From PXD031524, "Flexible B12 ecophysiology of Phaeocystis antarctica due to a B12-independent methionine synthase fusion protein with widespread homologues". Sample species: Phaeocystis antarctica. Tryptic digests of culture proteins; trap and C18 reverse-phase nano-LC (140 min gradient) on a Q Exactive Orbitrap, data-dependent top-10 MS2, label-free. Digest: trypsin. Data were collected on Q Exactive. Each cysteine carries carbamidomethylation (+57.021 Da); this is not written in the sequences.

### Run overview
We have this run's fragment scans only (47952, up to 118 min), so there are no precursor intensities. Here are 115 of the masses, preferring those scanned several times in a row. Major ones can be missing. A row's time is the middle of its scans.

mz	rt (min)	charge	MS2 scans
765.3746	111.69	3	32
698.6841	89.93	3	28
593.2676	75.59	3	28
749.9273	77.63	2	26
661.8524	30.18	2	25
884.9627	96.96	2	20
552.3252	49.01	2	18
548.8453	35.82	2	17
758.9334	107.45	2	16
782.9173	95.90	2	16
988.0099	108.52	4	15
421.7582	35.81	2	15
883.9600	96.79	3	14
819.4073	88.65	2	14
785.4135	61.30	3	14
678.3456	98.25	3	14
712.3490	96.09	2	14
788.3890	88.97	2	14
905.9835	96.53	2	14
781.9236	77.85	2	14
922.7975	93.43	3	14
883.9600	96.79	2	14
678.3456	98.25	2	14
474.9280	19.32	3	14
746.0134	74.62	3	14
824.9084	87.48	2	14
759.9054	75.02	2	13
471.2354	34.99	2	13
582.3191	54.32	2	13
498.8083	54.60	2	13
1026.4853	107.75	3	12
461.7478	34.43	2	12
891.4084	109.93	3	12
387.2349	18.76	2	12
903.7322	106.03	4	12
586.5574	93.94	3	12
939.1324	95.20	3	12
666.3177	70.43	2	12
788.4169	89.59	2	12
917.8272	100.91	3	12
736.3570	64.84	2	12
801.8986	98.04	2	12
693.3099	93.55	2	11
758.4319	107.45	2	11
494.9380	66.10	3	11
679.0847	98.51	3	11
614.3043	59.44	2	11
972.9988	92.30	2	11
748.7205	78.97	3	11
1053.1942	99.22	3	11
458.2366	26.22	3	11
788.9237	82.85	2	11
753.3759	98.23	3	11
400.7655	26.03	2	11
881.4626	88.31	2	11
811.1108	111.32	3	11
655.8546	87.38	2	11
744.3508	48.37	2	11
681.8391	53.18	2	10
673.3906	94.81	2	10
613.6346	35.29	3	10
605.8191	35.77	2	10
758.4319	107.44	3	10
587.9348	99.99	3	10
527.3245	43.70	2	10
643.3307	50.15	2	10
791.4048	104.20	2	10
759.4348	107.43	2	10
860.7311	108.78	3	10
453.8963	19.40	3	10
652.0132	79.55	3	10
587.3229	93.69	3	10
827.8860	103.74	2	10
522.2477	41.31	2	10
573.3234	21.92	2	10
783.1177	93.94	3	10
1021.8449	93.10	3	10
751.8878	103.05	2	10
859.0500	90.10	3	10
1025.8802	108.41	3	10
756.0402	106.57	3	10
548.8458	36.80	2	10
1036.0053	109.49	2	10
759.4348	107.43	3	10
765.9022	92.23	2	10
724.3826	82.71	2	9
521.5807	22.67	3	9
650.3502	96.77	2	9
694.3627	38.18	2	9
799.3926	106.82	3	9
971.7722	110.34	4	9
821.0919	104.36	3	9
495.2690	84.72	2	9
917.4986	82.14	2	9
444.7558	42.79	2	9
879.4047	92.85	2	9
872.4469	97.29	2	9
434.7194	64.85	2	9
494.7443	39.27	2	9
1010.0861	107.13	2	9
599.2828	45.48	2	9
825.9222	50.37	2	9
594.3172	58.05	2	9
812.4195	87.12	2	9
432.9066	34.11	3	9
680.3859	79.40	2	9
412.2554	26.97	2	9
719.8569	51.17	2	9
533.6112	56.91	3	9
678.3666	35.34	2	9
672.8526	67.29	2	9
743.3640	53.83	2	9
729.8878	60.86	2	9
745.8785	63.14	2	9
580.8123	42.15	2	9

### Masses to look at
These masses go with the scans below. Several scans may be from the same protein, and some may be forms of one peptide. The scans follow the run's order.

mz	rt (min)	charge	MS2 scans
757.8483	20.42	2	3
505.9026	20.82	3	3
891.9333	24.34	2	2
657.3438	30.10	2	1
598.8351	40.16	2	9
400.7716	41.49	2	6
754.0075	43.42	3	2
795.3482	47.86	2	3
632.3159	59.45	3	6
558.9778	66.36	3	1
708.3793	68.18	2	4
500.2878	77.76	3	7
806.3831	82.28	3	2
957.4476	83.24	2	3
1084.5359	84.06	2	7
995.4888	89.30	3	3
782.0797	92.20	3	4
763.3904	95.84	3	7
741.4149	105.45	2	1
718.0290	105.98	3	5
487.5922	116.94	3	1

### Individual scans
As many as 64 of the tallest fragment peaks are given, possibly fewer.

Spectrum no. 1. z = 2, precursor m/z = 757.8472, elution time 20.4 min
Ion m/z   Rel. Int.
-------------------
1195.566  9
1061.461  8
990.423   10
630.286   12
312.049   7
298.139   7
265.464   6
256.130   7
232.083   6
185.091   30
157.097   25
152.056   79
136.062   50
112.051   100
Peaks accounted for: y10 = 990.423, y11 +A = 1061.461, y13++ +PT = 630.286, b2 +SP = 185.091, b3 +A = 256.130, y13-CH4SO = 1195.566, a2 = 157.097
Call: SPAPTAGGAAGEM(+15.99)PER
Probability correct: 90%

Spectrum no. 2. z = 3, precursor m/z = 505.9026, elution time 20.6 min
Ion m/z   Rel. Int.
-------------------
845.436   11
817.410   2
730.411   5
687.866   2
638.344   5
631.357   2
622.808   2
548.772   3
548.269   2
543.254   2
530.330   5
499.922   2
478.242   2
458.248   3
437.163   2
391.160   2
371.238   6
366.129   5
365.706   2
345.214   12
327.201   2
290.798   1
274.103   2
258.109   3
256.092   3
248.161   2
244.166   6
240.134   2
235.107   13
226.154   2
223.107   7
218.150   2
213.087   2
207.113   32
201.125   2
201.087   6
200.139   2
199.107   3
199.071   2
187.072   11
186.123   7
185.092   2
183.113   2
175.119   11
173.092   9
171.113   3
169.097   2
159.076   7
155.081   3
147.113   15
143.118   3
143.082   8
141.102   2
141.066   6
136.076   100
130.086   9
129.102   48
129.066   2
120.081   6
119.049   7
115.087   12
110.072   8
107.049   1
Peaks accounted for: y1 +K = 147.113, y2 +T = 248.161, y3 +P = 345.214, y5 +GK = 530.330, y7 +AE = 730.411, y7++ = 365.706, y8 +D = 845.436, y10++ +SY = 548.269, b2 +YA = 235.107, y1-H2O = 129.102, y1-NH3 = 130.086, y3-H2O = 327.201, a2 = 207.113, int(AA-CO) = 115.087, int(AA) = 143.082, int(AD-CO) = 159.076, int(PT-CO) = 171.113, int(AE-CO) = 173.092, int(GK) = 186.123, int(AD) = 187.072, int(PT) = 199.107, int(AE) = 201.087, int(KP) = 226.154, int(ADS-H2O) = 256.092, int(AAD) = 258.109, int(ADS) = 274.103, int(DSY) = 366.129, imm Y = 136.076
Call: YAADSYDAEGKPTK
Probability correct: 99%

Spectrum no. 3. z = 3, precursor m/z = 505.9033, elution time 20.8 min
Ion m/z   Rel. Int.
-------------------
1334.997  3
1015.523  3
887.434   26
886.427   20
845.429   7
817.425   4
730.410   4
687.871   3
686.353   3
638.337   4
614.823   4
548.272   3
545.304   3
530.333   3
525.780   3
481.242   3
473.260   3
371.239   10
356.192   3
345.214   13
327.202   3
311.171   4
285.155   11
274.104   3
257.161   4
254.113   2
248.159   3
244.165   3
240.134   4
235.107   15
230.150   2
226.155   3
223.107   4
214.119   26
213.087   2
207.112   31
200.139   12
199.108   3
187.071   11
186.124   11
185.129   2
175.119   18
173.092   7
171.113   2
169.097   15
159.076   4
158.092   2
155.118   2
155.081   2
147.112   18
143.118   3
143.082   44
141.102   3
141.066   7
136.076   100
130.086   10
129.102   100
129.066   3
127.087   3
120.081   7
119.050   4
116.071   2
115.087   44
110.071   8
The same precursor as scan 2 and at about the same time. Recurring here: that scan's b2, y1, y2, y3, y5, y7, y8 and y10++.
Peaks accounted for: y1 +K = 147.112, y2 +T = 248.159, y3 +P = 345.214, y5 +GK = 530.333, y7 +AE = 730.410, y8 +D = 845.429, y10++ +SY = 548.272, b2 +YA = 235.107, y1-H2O = 129.102, y1-NH3 = 130.086, y2-H2O = 230.150, y2-NH3++ = 116.071, y3-H2O = 327.202, a2 = 207.112, int(ADS) = 274.104, imm Y = 136.076
Call: YAADSYDAEGKPTK
Probability correct: 99%
Likely co-fragmented peptide: AAAAAAAKPEDEQIR [z=3] - b2 = 143.082, y1 = 175.119, b3 = 214.119, b4 = 285.155, b5 = 356.192, y4 = 545.304, y7 = 886.427

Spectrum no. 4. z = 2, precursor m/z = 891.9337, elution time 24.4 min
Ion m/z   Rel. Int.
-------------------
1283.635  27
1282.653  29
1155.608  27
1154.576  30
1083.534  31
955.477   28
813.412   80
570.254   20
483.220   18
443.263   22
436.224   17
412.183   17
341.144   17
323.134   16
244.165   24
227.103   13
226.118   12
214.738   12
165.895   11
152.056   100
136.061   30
Peaks accounted for: y2 +PK = 244.165, y4 +AQ = 443.263, y8 = 813.412, y10 +AA = 955.477, y12 +GA = 1083.534, y13 +A = 1154.576, y15 +GA = 1282.653, b4-H2O = 341.144, b5-H2O = 412.183, b6-H2O = 483.220, int(QP) = 226.118, int(PSADAQ) = 570.254
Call: EGATAAGAAGAAAPSADAQPK
Probability correct: 90%

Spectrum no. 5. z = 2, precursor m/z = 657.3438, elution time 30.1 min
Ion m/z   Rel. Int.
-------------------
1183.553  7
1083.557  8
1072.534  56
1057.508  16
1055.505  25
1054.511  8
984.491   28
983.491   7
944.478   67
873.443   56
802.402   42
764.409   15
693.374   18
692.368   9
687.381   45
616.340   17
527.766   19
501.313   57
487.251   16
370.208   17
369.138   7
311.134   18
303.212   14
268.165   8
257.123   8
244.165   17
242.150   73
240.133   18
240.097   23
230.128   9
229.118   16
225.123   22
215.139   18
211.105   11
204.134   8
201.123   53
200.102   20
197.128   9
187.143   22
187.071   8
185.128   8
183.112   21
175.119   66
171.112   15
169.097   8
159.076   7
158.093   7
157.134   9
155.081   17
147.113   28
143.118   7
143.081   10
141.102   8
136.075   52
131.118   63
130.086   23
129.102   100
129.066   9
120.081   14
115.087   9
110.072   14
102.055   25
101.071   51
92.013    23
Peaks accounted for: y1 +R = 175.119, y5 = 501.313, y6 +D = 616.340, y7 +A = 687.381, y8 +D = 802.402, y9 +A = 873.443, y10 +A = 944.478, y11 +Q = 1072.534, b2 +LQ = 242.150, b3 +Q = 370.208, y1-NH3 = 158.093, y11-NH3 = 1055.505, y11-H2O++ = 527.766, b2-NH3 = 225.123, imm Q = 101.071
Call: LQQAADADAAALR
Probability correct: 99%

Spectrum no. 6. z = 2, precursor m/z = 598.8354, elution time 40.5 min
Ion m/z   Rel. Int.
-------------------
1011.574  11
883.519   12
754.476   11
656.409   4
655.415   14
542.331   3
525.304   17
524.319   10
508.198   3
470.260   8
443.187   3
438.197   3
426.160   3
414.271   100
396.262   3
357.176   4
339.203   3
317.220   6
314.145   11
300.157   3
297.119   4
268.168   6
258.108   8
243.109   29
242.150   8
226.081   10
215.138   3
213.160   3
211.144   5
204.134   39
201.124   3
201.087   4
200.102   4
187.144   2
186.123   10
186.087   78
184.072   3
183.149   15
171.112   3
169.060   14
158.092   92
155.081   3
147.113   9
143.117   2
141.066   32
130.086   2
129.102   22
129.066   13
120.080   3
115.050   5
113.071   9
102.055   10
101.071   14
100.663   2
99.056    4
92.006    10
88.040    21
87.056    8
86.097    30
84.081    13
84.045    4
Peaks accounted for: y1 +K = 147.113, y2 +G = 204.134, y3 +L = 317.220, b2 +NA = 186.087, y1-H2O = 129.102, y1-NH3 = 130.086, y2-H2O = 186.123, b2-NH3 = 169.060, a1 = 87.056, a2 = 158.092, imm K-NH3 = 84.081, imm L/I = 86.097
Call: NAKRHWSLGK
Probability correct: 90%

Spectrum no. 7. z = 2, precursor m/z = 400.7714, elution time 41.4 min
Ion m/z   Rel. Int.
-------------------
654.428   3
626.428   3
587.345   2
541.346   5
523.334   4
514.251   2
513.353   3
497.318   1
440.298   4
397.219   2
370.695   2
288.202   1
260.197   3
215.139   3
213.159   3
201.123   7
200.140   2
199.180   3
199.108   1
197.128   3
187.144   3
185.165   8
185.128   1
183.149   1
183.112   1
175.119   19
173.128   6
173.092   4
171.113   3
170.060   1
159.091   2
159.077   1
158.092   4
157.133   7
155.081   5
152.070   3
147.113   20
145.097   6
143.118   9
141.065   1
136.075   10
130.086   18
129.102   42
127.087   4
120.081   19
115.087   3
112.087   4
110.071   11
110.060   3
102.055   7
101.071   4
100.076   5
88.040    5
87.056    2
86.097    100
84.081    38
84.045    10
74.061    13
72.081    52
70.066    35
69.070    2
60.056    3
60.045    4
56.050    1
Peaks accounted for: nothing assigned
Call: none found

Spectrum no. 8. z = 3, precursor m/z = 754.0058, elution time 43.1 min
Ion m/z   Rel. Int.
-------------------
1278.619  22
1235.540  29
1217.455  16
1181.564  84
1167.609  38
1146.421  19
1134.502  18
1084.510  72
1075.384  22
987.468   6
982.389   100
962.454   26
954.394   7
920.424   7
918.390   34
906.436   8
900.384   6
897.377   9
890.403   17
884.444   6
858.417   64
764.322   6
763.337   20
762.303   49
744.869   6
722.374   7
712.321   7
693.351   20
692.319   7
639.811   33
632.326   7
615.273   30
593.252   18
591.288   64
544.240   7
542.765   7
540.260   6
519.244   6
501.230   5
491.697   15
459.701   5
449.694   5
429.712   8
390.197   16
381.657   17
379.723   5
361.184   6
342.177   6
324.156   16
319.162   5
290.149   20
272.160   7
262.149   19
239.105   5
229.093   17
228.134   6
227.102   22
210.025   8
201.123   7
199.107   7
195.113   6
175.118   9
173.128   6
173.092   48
Peaks accounted for: y3 +GDK = 319.162, y4 +A = 390.197, y5 +E = 519.244, y6 +L = 632.326, y8 +PE = 858.417, y8++ = 429.712, y9 +E = 987.468, y10 +P = 1084.510, y10++ = 542.765, y11 +P = 1181.564, y11++ = 591.288, y12 +P = 1278.619, y12++ = 639.811, b4 = 544.240, b5 +A = 615.273, b6 +M(+15.99) = 762.303, b6++ = 381.657, b8 +YG = 982.389, b8++ = 491.697, y5-H2O = 501.230, b8-CH4SO = 918.390, a8 = 954.394, int(PP) = 195.113, int(PE-CO) = 199.107, int(PE) = 227.102, int(PPE) = 324.156
Call: EREEAM(+15.99)YGPPPEPELEAGDK
Probability correct: 99%

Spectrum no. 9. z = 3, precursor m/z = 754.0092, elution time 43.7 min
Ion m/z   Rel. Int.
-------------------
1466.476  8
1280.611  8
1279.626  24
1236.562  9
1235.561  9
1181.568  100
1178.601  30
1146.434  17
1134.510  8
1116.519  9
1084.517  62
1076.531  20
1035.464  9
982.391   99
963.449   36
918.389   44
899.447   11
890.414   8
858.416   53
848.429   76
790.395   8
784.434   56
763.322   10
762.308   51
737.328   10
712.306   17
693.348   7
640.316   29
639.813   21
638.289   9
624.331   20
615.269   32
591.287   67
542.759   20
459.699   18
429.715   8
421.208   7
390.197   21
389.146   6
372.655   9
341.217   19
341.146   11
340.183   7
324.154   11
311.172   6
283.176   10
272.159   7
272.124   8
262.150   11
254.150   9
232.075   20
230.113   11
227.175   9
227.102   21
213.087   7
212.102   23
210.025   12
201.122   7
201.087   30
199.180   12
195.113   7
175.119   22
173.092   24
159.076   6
The same precursor as scan 8. Recurring here: that scan's y4, y8, y8++, y10, y10++, y11, y11++ and y12++.
Peaks accounted for: y4 = 390.197, y8 = 858.416, y8++ = 429.715, y10 +PE = 1084.517, y10++ = 542.759, y11 +P = 1181.568, y11++ = 591.287, y12++ +P = 639.813, b5 = 615.269, b6 +M(+15.99) = 762.308, b8 +YG = 982.391, b6-H2O++ = 372.655, b8-CH4SO = 918.389, int(PPE) = 324.154, int(PEL) = 340.183, int(PPPE) = 421.208, y12++ 13C = 640.316
Call: EREEAM(+15.99)YGPPPEPELEAGDK
Probability correct: 90%

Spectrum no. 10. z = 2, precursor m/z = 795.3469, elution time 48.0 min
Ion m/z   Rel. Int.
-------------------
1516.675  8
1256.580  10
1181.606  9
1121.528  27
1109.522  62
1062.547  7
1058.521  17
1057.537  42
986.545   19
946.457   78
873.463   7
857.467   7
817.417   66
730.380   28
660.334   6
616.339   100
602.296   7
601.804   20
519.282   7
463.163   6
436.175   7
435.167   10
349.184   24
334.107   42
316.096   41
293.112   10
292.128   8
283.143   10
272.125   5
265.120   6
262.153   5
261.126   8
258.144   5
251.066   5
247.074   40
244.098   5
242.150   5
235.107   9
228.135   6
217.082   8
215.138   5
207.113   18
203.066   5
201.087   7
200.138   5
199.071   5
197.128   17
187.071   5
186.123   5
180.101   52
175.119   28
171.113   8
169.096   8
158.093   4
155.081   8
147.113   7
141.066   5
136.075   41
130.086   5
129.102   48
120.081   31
Peaks accounted for: y1 +R = 175.119, y2 +S = 262.153, y3 +S = 349.184, y5 +GL = 519.282, y6 +P = 616.339, y7 +N = 730.380, y8 +S = 817.417, y9 +E = 946.457, y10 +Y = 1109.522, y11 +F = 1256.580, b2 +MD = 247.074, b3 +S = 334.107, y1-NH3 = 158.093, b3-H2O = 316.096, b4-H2O = 463.163, int(PG) = 155.081, int(GL) = 171.113, int(ES-H2O) = 199.071, int(DS) = 203.066, int(SF-CO) = 207.113, int(ES) = 217.082, int(SF) = 235.107, int(GLS) = 258.144, int(YE-CO) = 265.120, int(YE) = 293.112, imm F = 120.081, imm Y = 136.075
Call: MDSFYESNPGLSSR
Probability correct: 99%

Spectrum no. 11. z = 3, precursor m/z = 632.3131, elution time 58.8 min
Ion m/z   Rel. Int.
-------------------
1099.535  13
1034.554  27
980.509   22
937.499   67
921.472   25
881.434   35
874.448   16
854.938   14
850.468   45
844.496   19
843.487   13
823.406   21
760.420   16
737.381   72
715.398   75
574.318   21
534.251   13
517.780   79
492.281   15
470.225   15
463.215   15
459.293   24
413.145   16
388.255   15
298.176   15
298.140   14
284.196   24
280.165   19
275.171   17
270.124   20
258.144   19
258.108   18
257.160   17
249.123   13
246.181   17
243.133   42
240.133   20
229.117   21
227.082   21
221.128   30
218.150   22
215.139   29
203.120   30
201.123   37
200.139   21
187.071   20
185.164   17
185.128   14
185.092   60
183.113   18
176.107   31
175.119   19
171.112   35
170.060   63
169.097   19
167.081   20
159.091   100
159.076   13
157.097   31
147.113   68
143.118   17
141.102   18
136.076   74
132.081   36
Peaks accounted for: y1 +K = 147.113, y2 +V = 246.181, y7 = 715.398, y8 +K = 843.487, y16++ = 854.938, y4-NH3++ = 201.123, imm W = 159.091
Call: WGADQSFM(+15.99)LKPAETAVK
Probability correct: 90%

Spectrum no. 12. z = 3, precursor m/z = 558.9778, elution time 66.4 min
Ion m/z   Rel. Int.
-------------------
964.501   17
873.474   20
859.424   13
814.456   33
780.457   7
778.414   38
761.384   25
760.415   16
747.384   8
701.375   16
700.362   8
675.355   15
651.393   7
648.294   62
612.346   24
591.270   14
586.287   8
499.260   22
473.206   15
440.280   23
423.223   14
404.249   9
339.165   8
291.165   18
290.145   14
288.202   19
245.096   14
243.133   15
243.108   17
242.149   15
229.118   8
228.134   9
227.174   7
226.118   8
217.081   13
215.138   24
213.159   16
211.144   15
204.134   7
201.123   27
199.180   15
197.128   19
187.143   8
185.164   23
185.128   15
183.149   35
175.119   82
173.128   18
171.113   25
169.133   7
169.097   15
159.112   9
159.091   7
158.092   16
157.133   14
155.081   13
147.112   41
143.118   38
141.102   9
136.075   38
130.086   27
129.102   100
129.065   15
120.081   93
Peaks accounted for: y1 +K = 147.112, y3 +FE = 423.223, y6 +NQI = 778.414, y8 +SV = 964.501, b5 = 499.260, b6 +I = 612.346, y1-H2O = 129.102, y1-NH3 = 130.086, y6-NH3 = 761.384, int(ANG) = 243.108, imm F = 120.081
Call: KANGQIVSVNQIFEK
Probability correct: 85%

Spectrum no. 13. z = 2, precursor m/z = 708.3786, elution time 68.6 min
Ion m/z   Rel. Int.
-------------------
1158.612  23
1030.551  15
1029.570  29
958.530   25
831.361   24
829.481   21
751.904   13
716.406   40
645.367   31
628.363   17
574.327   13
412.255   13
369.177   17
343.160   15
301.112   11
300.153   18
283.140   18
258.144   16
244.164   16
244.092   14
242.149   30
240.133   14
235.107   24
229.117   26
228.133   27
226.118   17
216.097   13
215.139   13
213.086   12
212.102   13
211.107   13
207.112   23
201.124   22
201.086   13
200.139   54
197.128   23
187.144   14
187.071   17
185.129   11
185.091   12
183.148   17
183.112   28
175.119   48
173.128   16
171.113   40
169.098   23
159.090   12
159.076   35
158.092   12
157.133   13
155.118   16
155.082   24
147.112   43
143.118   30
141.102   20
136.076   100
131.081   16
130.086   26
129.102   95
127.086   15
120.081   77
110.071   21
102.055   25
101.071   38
Peaks accounted for: y1 +R = 175.119, y5 = 574.327, y6 +A = 645.367, y7 +A = 716.406, y8 +L = 829.481, y9 +E = 958.530, y10 +A = 1029.570, y11 +E = 1158.612, b2 +SA = 159.076, b3 +V = 258.144, y1-NH3 = 158.092, b3-H2O = 240.133, b4-H2O = 369.177, a2 = 131.081, int(AVE) = 300.153, imm Q = 101.071, imm E = 102.055
Call: SAVEAELAAIQASR
Probability correct: 99%

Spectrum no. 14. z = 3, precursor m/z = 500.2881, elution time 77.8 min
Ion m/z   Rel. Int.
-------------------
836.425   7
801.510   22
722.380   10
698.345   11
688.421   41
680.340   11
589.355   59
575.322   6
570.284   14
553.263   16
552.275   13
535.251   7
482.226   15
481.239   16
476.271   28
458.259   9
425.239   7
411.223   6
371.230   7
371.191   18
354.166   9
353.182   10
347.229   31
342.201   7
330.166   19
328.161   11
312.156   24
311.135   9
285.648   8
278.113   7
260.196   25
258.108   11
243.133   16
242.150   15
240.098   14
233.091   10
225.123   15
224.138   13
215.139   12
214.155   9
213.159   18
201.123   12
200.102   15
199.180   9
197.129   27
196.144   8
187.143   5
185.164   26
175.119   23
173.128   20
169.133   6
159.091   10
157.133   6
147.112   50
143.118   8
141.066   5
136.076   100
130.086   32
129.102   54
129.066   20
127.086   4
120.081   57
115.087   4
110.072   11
Peaks accounted for: y1 +K = 147.112, y2 +I = 260.196, y3 +S = 347.229, y4 +E = 476.271, y5 +I = 589.355, y6 +V = 688.421, y7 +L = 801.510, b2 +QL = 242.150, b3 +E = 371.191, b5 +QA = 570.284, b6 +Q = 698.345, y1-H2O = 129.102, y1-NH3 = 130.086, y4-H2O = 458.259, b2-H2O = 224.138, b2-NH3 = 225.123, b3-H2O = 353.182, b3-NH3 = 354.166, b4-H2O = 481.239, b4-NH3 = 482.226, b5-H2O = 552.275, b5-NH3 = 553.263, b6-H2O = 680.340, a2 = 214.155, int(SI-CO) = 173.128, int(LV-CO) = 185.164, int(QA) = 200.102, int(SI) = 201.123, int(LV) = 213.159, int(LE-CO) = 215.139, int(EQ-H2O) = 240.098, int(LE) = 243.133, int(EQ) = 258.108, int(IES-H2O) = 312.156, int(QAQ) = 328.161, int(IES) = 330.166, int(VIE) = 342.201
Call: QLEQAQLVIESIK
Probability correct: 99%

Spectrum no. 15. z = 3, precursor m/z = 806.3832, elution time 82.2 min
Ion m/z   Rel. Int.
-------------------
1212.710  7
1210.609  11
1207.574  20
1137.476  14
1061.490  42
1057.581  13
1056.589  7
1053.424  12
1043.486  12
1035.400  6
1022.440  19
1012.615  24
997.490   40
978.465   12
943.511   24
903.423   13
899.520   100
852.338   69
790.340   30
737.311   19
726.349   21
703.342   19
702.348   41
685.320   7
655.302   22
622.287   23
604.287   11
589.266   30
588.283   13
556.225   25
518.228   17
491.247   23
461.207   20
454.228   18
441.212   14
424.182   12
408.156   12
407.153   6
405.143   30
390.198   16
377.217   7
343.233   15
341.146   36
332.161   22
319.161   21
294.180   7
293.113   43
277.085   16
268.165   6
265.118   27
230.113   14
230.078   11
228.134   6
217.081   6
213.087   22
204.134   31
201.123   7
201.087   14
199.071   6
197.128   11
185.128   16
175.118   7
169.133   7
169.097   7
Peaks accounted for: y2 +FK = 294.180, y3 +M(+15.99) = 441.212, y4 +F = 588.283, y6 +SD = 790.340, y7 +I = 903.423, y9 +GT = 1061.490, y18++ = 1043.486, b2 +AL = 185.128, b3 +M(+15.99) = 332.161, b4 +E = 461.207, b5 +Q = 589.266, b6 +I = 702.348, y3-CH4SO = 377.217, y3-NH3 = 424.182, y9-CH4SO = 997.490, y11-CH4SO = 1210.609, b3-CH4SO = 268.165, b6-NH3 = 685.320, int(PDQ) = 341.146, int(M(+15.99)EQ) = 405.143, int(QIPD) = 454.228, int(LM(+15.99)EQ) = 518.228, int(PDQTNV) = 655.302
Call: ALM(+15.99)EQIPDQTNVGTISDFM(+15.99)FK
Probability correct: 99%

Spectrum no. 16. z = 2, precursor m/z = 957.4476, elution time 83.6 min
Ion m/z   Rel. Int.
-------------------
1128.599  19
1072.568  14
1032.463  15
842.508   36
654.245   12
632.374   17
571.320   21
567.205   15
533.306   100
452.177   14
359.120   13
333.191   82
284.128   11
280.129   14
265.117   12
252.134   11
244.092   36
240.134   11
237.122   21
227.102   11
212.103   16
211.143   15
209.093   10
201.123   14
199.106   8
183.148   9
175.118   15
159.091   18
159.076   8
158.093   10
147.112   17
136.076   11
Peaks accounted for: y1 +K = 147.112, y2 +W = 333.191, y4 +SI = 533.306, y5 +V = 632.374, y7 +PL = 842.508, y10 +GDN = 1128.599, b2 +EP = 227.102, b2-H2O = 209.093, b3-H2O = 280.129, b5-H2O = 452.177, b6-H2O = 567.205, a2 = 199.106, int(PL-CO) = 183.148, int(SI) = 201.123, int(PL) = 211.143, int(NP) = 212.103, int(AGD) = 244.092, int(AGDD) = 359.120, imm W = 159.091
Call: EPAGDDSNGDNPLVSIWK
Probability correct: 90%

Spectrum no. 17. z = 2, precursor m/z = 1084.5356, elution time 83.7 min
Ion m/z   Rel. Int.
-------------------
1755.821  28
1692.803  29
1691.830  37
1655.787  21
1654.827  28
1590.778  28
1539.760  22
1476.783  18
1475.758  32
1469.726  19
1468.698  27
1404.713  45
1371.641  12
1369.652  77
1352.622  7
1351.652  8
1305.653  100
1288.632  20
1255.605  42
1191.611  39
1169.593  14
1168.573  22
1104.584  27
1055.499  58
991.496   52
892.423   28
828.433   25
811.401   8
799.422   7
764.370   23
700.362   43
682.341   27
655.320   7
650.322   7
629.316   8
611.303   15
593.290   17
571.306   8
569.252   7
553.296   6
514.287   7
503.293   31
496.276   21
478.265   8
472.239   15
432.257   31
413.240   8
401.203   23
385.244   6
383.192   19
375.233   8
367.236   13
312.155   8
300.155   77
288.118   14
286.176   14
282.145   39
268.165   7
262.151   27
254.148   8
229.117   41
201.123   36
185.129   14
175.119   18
Peaks accounted for: y1 +R = 175.119, y2 +S = 262.151, y3 +L = 375.233, y4 +G = 432.257, y5 +A = 503.293, y6 +M(+15.99) = 650.322, y7 +N = 764.370, y8 +Q = 892.423, y9 +Y = 1055.499, y10 +L = 1168.573, y11 +S = 1255.605, y12 +N = 1369.652, y13 +V = 1468.698, y14 +A = 1539.760, y16 +TD = 1755.821, b2 +EV = 229.117, b3 +A = 300.155, b4 +L = 413.240, b5 +T = 514.287, b6 +D = 629.316, b7 +A = 700.362, b8 +V = 799.422, b13 = 1404.713, y8-CH4SO = 828.433, y9-CH4SO = 991.496, y10-CH4SO = 1104.584, y11-CH4SO = 1191.611, y12-CH4SO = 1305.653, y12-H2O = 1351.652, y12-NH3 = 1352.622, y14-CH4SO = 1475.758, y15-CH4SO = 1590.778, y16-CH4SO = 1691.830, b3-H2O = 282.145, b5-H2O = 496.276, b6-H2O = 611.303, b7-H2O = 682.341, a2 = 201.123, a4 = 385.244, int(AL) = 185.129, int(ALT-H2O) = 268.165, int(ALT) = 286.176, int(TDA) = 288.118, int(ALTD) = 401.203
Call: EVALTDAVNSLYQNM(+15.99)AGLSR
Probability correct: 99%

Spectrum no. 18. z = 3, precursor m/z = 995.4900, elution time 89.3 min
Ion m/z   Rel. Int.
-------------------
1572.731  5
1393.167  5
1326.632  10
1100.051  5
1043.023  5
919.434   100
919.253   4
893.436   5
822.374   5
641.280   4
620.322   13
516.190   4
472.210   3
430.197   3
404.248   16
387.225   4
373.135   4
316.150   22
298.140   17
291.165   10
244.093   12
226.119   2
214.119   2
Peaks accounted for: nothing assigned
Call: unassigned

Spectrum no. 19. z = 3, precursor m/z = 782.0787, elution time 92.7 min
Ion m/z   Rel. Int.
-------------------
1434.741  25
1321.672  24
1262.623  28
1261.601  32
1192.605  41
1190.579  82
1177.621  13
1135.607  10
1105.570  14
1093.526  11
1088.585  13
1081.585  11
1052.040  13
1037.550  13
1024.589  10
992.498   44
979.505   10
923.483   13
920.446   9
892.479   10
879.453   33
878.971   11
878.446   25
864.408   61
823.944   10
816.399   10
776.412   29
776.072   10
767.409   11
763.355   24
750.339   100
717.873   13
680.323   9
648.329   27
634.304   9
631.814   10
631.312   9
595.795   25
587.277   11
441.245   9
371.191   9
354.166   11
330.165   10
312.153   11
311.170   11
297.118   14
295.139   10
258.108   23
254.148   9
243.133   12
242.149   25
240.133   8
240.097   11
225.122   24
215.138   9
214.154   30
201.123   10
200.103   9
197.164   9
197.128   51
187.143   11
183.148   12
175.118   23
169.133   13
Against scan 14, the neutral mass is about 845.37 Da heavier. Recurring here: that scan's b2 and b3. Moved by the same mass: that scan's y1 to 992.498 (y9 here), y2 to 1105.570 (y10 here), y3 to 1192.605 (y11 here), y4 to 1321.672 (y12 here), y5 to 1434.741 (y13 here).
Peaks accounted for: y1 +R = 175.118, y6 = 648.329, y7 +D = 763.355, y8 +T = 864.408, y9 +K = 992.498, y10 +I = 1105.570, y11 +S = 1192.605, y12 +E = 1321.672, y13 +I = 1434.741, y13++ = 717.873, y14++ +V = 767.409, y15++ +L = 823.944, y19++ = 1052.040, b2 +QL = 242.149, b3 +E = 371.191, y6-NH3 = 631.312, y16-H2O++ = 878.971, y16-NH3++ = 879.453, b2-NH3 = 225.122, b3-NH3 = 354.166, b8-H2O = 892.479, b10-NH3 = 1135.607, a2 = 214.154, precursor-H2O+++ = 776.072, precursor-NH3+++ = 776.412, int(QA) = 200.103, int(SI) = 201.123, int(LE-CO) = 215.138, int(EQ-H2O) = 240.097, int(LE) = 243.133, int(EQ) = 258.108, int(IES-H2O) = 312.153, int(IES) = 330.165, int(QAQL) = 441.245
Call: QLEQAQLVIESIKTDAETTAR
Probability correct: 90%

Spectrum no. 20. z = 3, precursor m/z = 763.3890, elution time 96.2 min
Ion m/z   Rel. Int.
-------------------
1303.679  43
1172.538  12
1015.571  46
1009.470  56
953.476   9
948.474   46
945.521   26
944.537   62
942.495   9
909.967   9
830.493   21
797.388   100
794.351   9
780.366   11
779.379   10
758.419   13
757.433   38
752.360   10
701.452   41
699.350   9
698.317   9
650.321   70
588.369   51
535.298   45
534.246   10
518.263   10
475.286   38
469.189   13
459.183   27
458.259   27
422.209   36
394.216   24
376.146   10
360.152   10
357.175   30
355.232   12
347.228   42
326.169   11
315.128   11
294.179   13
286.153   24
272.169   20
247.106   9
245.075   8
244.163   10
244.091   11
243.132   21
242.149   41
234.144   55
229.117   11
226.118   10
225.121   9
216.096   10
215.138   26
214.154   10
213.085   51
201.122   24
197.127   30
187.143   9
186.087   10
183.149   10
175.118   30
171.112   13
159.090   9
Peaks accounted for: y2 +SK = 234.144, y3 +I = 347.228, y4 +Q = 475.286, y5 +L = 588.369, y6 +L = 701.452, y7 +E = 830.493, y8 +N = 944.537, y9 +A = 1015.571, b2 +VA = 171.112, b4 +NH = 422.209, b5 +I = 535.298, b6 +D = 650.321, b7 +F = 797.388, b9 +PD = 1009.470, b10 +Y = 1172.538, b14++ = 794.351, y4-NH3 = 458.259, b5-NH3 = 518.263, b7-H2O = 779.379, b7-NH3 = 780.366, a4 = 394.216, int(AN) = 186.087, int(IS) = 201.122, int(PD) = 213.085, int(LQ-CO) = 214.154, int(EL-CO) = 215.138, int(NE-CO) = 216.096, int(EL-H2O) = 225.121, int(ID) = 229.117, int(LQ) = 242.149, int(EL) = 243.132, int(NE) = 244.091, int(ANE) = 315.128, int(LLQ) = 355.232, int(NEL) = 357.175, int(DFP) = 360.152, int(PDY) = 376.146
Call: VANHIDFPDYTANELLQISK
Probability correct: 99%

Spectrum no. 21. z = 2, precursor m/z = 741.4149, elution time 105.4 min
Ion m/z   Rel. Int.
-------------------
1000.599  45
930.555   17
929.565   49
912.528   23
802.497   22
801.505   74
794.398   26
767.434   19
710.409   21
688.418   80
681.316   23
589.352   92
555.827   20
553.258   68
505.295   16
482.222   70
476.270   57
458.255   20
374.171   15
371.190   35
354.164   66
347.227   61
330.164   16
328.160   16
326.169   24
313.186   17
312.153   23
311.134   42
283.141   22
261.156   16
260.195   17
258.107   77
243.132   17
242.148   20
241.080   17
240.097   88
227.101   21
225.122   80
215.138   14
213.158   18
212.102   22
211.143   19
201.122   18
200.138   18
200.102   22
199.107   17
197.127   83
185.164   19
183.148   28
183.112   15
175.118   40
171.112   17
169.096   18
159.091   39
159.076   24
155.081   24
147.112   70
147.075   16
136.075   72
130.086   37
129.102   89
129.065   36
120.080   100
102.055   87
Against scan 14, the neutral mass is about 17.03 Da lighter. The peaks in common include that scan's y1, y2, y3, y4, y5, y6 and y7. Shifted by that mass: scan 14's b2 to 225.122, b3 to 354.164, b5 to 553.258, b6 to 681.316.
Peaks accounted for: y1 +K = 147.112, y2 +I = 260.195, y3 +S = 347.227, y4 +E = 476.270, y5 +I = 589.352, y6 +V = 688.418, y7 +L = 801.505, y8 +Q = 929.565, y9 +A = 1000.599, b2 +(-17.03)-QL = 225.122, b3 +E = 354.164, b4 +Q = 482.222, b5 +A = 553.258, b6 +Q = 681.316, b7 +L = 794.398, y1-H2O = 129.102, y1-NH3 = 130.086, y4-H2O = 458.255, y8-NH3 = 912.528, y10-H2O++ = 555.827, a2 = 197.127, a3 = 326.169, int(SI-H2O) = 183.112, int(LV-CO) = 185.164, int(QA) = 200.102, int(SI) = 201.122, int(LV) = 213.158, int(LE-CO) = 215.138, int(EQ-H2O) = 240.097, int(QL) = 242.148, int(LE) = 243.132, int(EQ) = 258.107, int(IES-H2O) = 312.153, int(AQL) = 313.186, int(QAQ) = 328.160, int(IES) = 330.164, int(LEQ) = 371.190, imm E = 102.055
Call: (-17.03)-QLEQAQLVIESIK
Probability correct: 99%

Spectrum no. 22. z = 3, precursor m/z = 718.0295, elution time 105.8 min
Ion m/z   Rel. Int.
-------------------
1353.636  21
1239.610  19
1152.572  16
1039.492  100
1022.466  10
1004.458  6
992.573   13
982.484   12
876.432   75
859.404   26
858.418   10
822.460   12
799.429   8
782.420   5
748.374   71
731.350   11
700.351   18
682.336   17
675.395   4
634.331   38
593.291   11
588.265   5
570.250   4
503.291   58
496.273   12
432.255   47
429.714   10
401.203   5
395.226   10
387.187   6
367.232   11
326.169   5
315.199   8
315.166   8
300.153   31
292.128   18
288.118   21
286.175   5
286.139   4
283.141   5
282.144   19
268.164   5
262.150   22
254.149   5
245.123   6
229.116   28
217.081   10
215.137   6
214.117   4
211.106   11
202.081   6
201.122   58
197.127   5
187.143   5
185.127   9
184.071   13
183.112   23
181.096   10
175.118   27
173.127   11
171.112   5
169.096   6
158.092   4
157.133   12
Against scan 17, the neutral mass is about 15.99 Da lighter. Recurring here: that scan's b2, b3, b7, y1, y2, y4 and y5. Moved by the same mass: that scan's y6 to 634.331, y7 to 748.374, y8 to 876.432, y9 to 1039.492, y10 to 1152.572.
Peaks accounted for: y1 +R = 175.118, y2 +S = 262.150, y4 +GL = 432.255, y5 +A = 503.291, y6 +M = 634.331, y7 +N = 748.374, y8 +Q = 876.432, y9 +Y = 1039.492, y10 +L = 1152.572, y11 +S = 1239.610, y12 +N = 1353.636, b2 +EV = 229.116, b3 +A = 300.153, b7 = 700.351, y1-NH3 = 158.092, y2-NH3 = 245.123, y7-NH3 = 731.350, y8-H2O = 858.418, y8-NH3 = 859.404, y8-H2O++ = 429.714, y9-NH3 = 1022.466, b2-H2O = 211.106, b3-H2O = 282.144, b4-H2O = 395.226, b5-H2O = 496.273, b7-H2O = 682.336, b10-H2O = 982.484, a2 = 201.122, int(AL-CO) = 157.133, int(VA) = 171.112, int(NS-H2O) = 184.071, int(AL) = 185.127, int(LT-CO) = 187.143, int(LT-H2O) = 197.127, int(NS) = 202.081, int(VN) = 214.117, int(LT) = 215.137, int(TD) = 217.081, int(ALT-H2O) = 268.164, int(DAV) = 286.139, int(ALT) = 286.175, int(TDA) = 288.118, int(YQ) = 292.128, int(NSL) = 315.166, int(TDAV) = 387.187, int(ALTD) = 401.203
Call: EVALTDAVNSLYQNMAGLSR
Probability correct: 99%

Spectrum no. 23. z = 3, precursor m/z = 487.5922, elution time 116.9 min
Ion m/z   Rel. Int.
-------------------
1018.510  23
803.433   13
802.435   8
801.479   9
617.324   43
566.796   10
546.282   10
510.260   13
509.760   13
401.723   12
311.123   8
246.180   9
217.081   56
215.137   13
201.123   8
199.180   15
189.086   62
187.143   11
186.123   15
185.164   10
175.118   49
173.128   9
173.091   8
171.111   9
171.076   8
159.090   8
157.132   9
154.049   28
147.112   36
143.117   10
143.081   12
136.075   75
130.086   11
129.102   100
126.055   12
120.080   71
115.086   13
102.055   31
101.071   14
Peaks accounted for: y1 +R = 175.118, y4 +EIE = 546.282, y5 +A = 617.324, y7 +GK = 802.435, y7++ = 401.723, y9 +TD = 1018.510, y9++ = 509.760, b2 +SE = 217.081, a2 = 189.086, imm E = 102.055, y9++ 13C = 510.260
Call: SEILTDGKAEIER
Probability correct: 99%

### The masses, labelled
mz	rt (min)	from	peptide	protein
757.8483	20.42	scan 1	SPAPTAGGAAGEM(+15.99)PER	Uncharacterized protein (A0A6T7PVA0)
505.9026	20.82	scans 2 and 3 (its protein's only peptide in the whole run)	YAADSYDAEGKPTK	Cysteinyl-tRNA synthetase class Ia DALR domain-containing protein (A0A7S0HN94) (rests on one peptide)
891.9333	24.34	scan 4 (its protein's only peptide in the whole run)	EGATAAGAAGAAAPSADAQPK	non-specific serine/threonine protein kinase (A0A7S0F5I5) (rests on one peptide)
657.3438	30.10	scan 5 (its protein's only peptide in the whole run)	LQQAADADAAALR	Uncharacterized protein (A0A7S0EKM1) (rests on one peptide)
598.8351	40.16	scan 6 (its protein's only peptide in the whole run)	NAKRHWSLGK	Uncharacterized protein (A0A7S0HEY9) (rests on one peptide)
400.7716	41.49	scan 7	unlabelled	-
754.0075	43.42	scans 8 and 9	EREEAM(+15.99)YGPPPEPELEAGDK	Uncharacterized protein (A0A7S0E5B7)
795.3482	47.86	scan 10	MDSFYESNPGLSSR	cbbX
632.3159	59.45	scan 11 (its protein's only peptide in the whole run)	WGADQSFM(+15.99)LKPAETAVK	Biotin carboxylation domain-containing protein (A0A7S0E5T0) (rests on one peptide)
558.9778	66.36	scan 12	KANGQIVSVNQIFEK	Large ribosomal subunit protein eL20 domain-containing protein (A0A7S0HMV8)
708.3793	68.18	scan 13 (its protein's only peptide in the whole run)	SAVEAELAAIQASR	Uncharacterized protein (A0A7S0I339) (rests on one peptide)
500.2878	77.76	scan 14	QLEQAQLVIESIK	atpF
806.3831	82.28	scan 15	ALM(+15.99)EQIPDQTNVGTISDFM(+15.99)FK	Vesicle-fusing ATPase (A0A7S0F3T3)
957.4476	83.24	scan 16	EPAGDDSNGDNPLVSIWK	Peroxisomal membrane protein MPV17 (A0A6T7UAW2)
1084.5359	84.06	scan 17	EVALTDAVNSLYQNM(+15.99)AGLSR	Large ribosomal subunit protein eL20 domain-containing protein (A0A7S0HMV8)
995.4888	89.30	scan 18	unlabelled	-
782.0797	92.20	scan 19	QLEQAQLVIESIKTDAETTAR	atpF
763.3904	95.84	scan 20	VANHIDFPDYTANELLQISK	cbbX
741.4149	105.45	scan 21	(-17.03)-QLEQAQLVIESIK	atpF
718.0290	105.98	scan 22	EVALTDAVNSLYQNMAGLSR	Large ribosomal subunit protein eL20 domain-containing protein (A0A7S0HMV8)
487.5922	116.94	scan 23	SEILTDGKAEIER	atpF

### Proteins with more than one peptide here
- Scans 10 and 20: 2 peptides of CbbX (cbbX, G9FI56). These scans cover residues 175-208 of its 290 residues.
- Scans 12, 17 and 22: 2 peptides of Large ribosomal subunit protein eL20 domain-containing protein (PANT1444_LOCUS13721, A0A7S0HMV8). These scans cover residues 78-92 and 121-140 of its 201 residues.
- Scans 14, 19, 21 and 23: 3 peptides of ATP synthase CF0 B subunit (atpF, G9FIC4). These scans cover residues 81-101 and 105-117 of its 175 residues.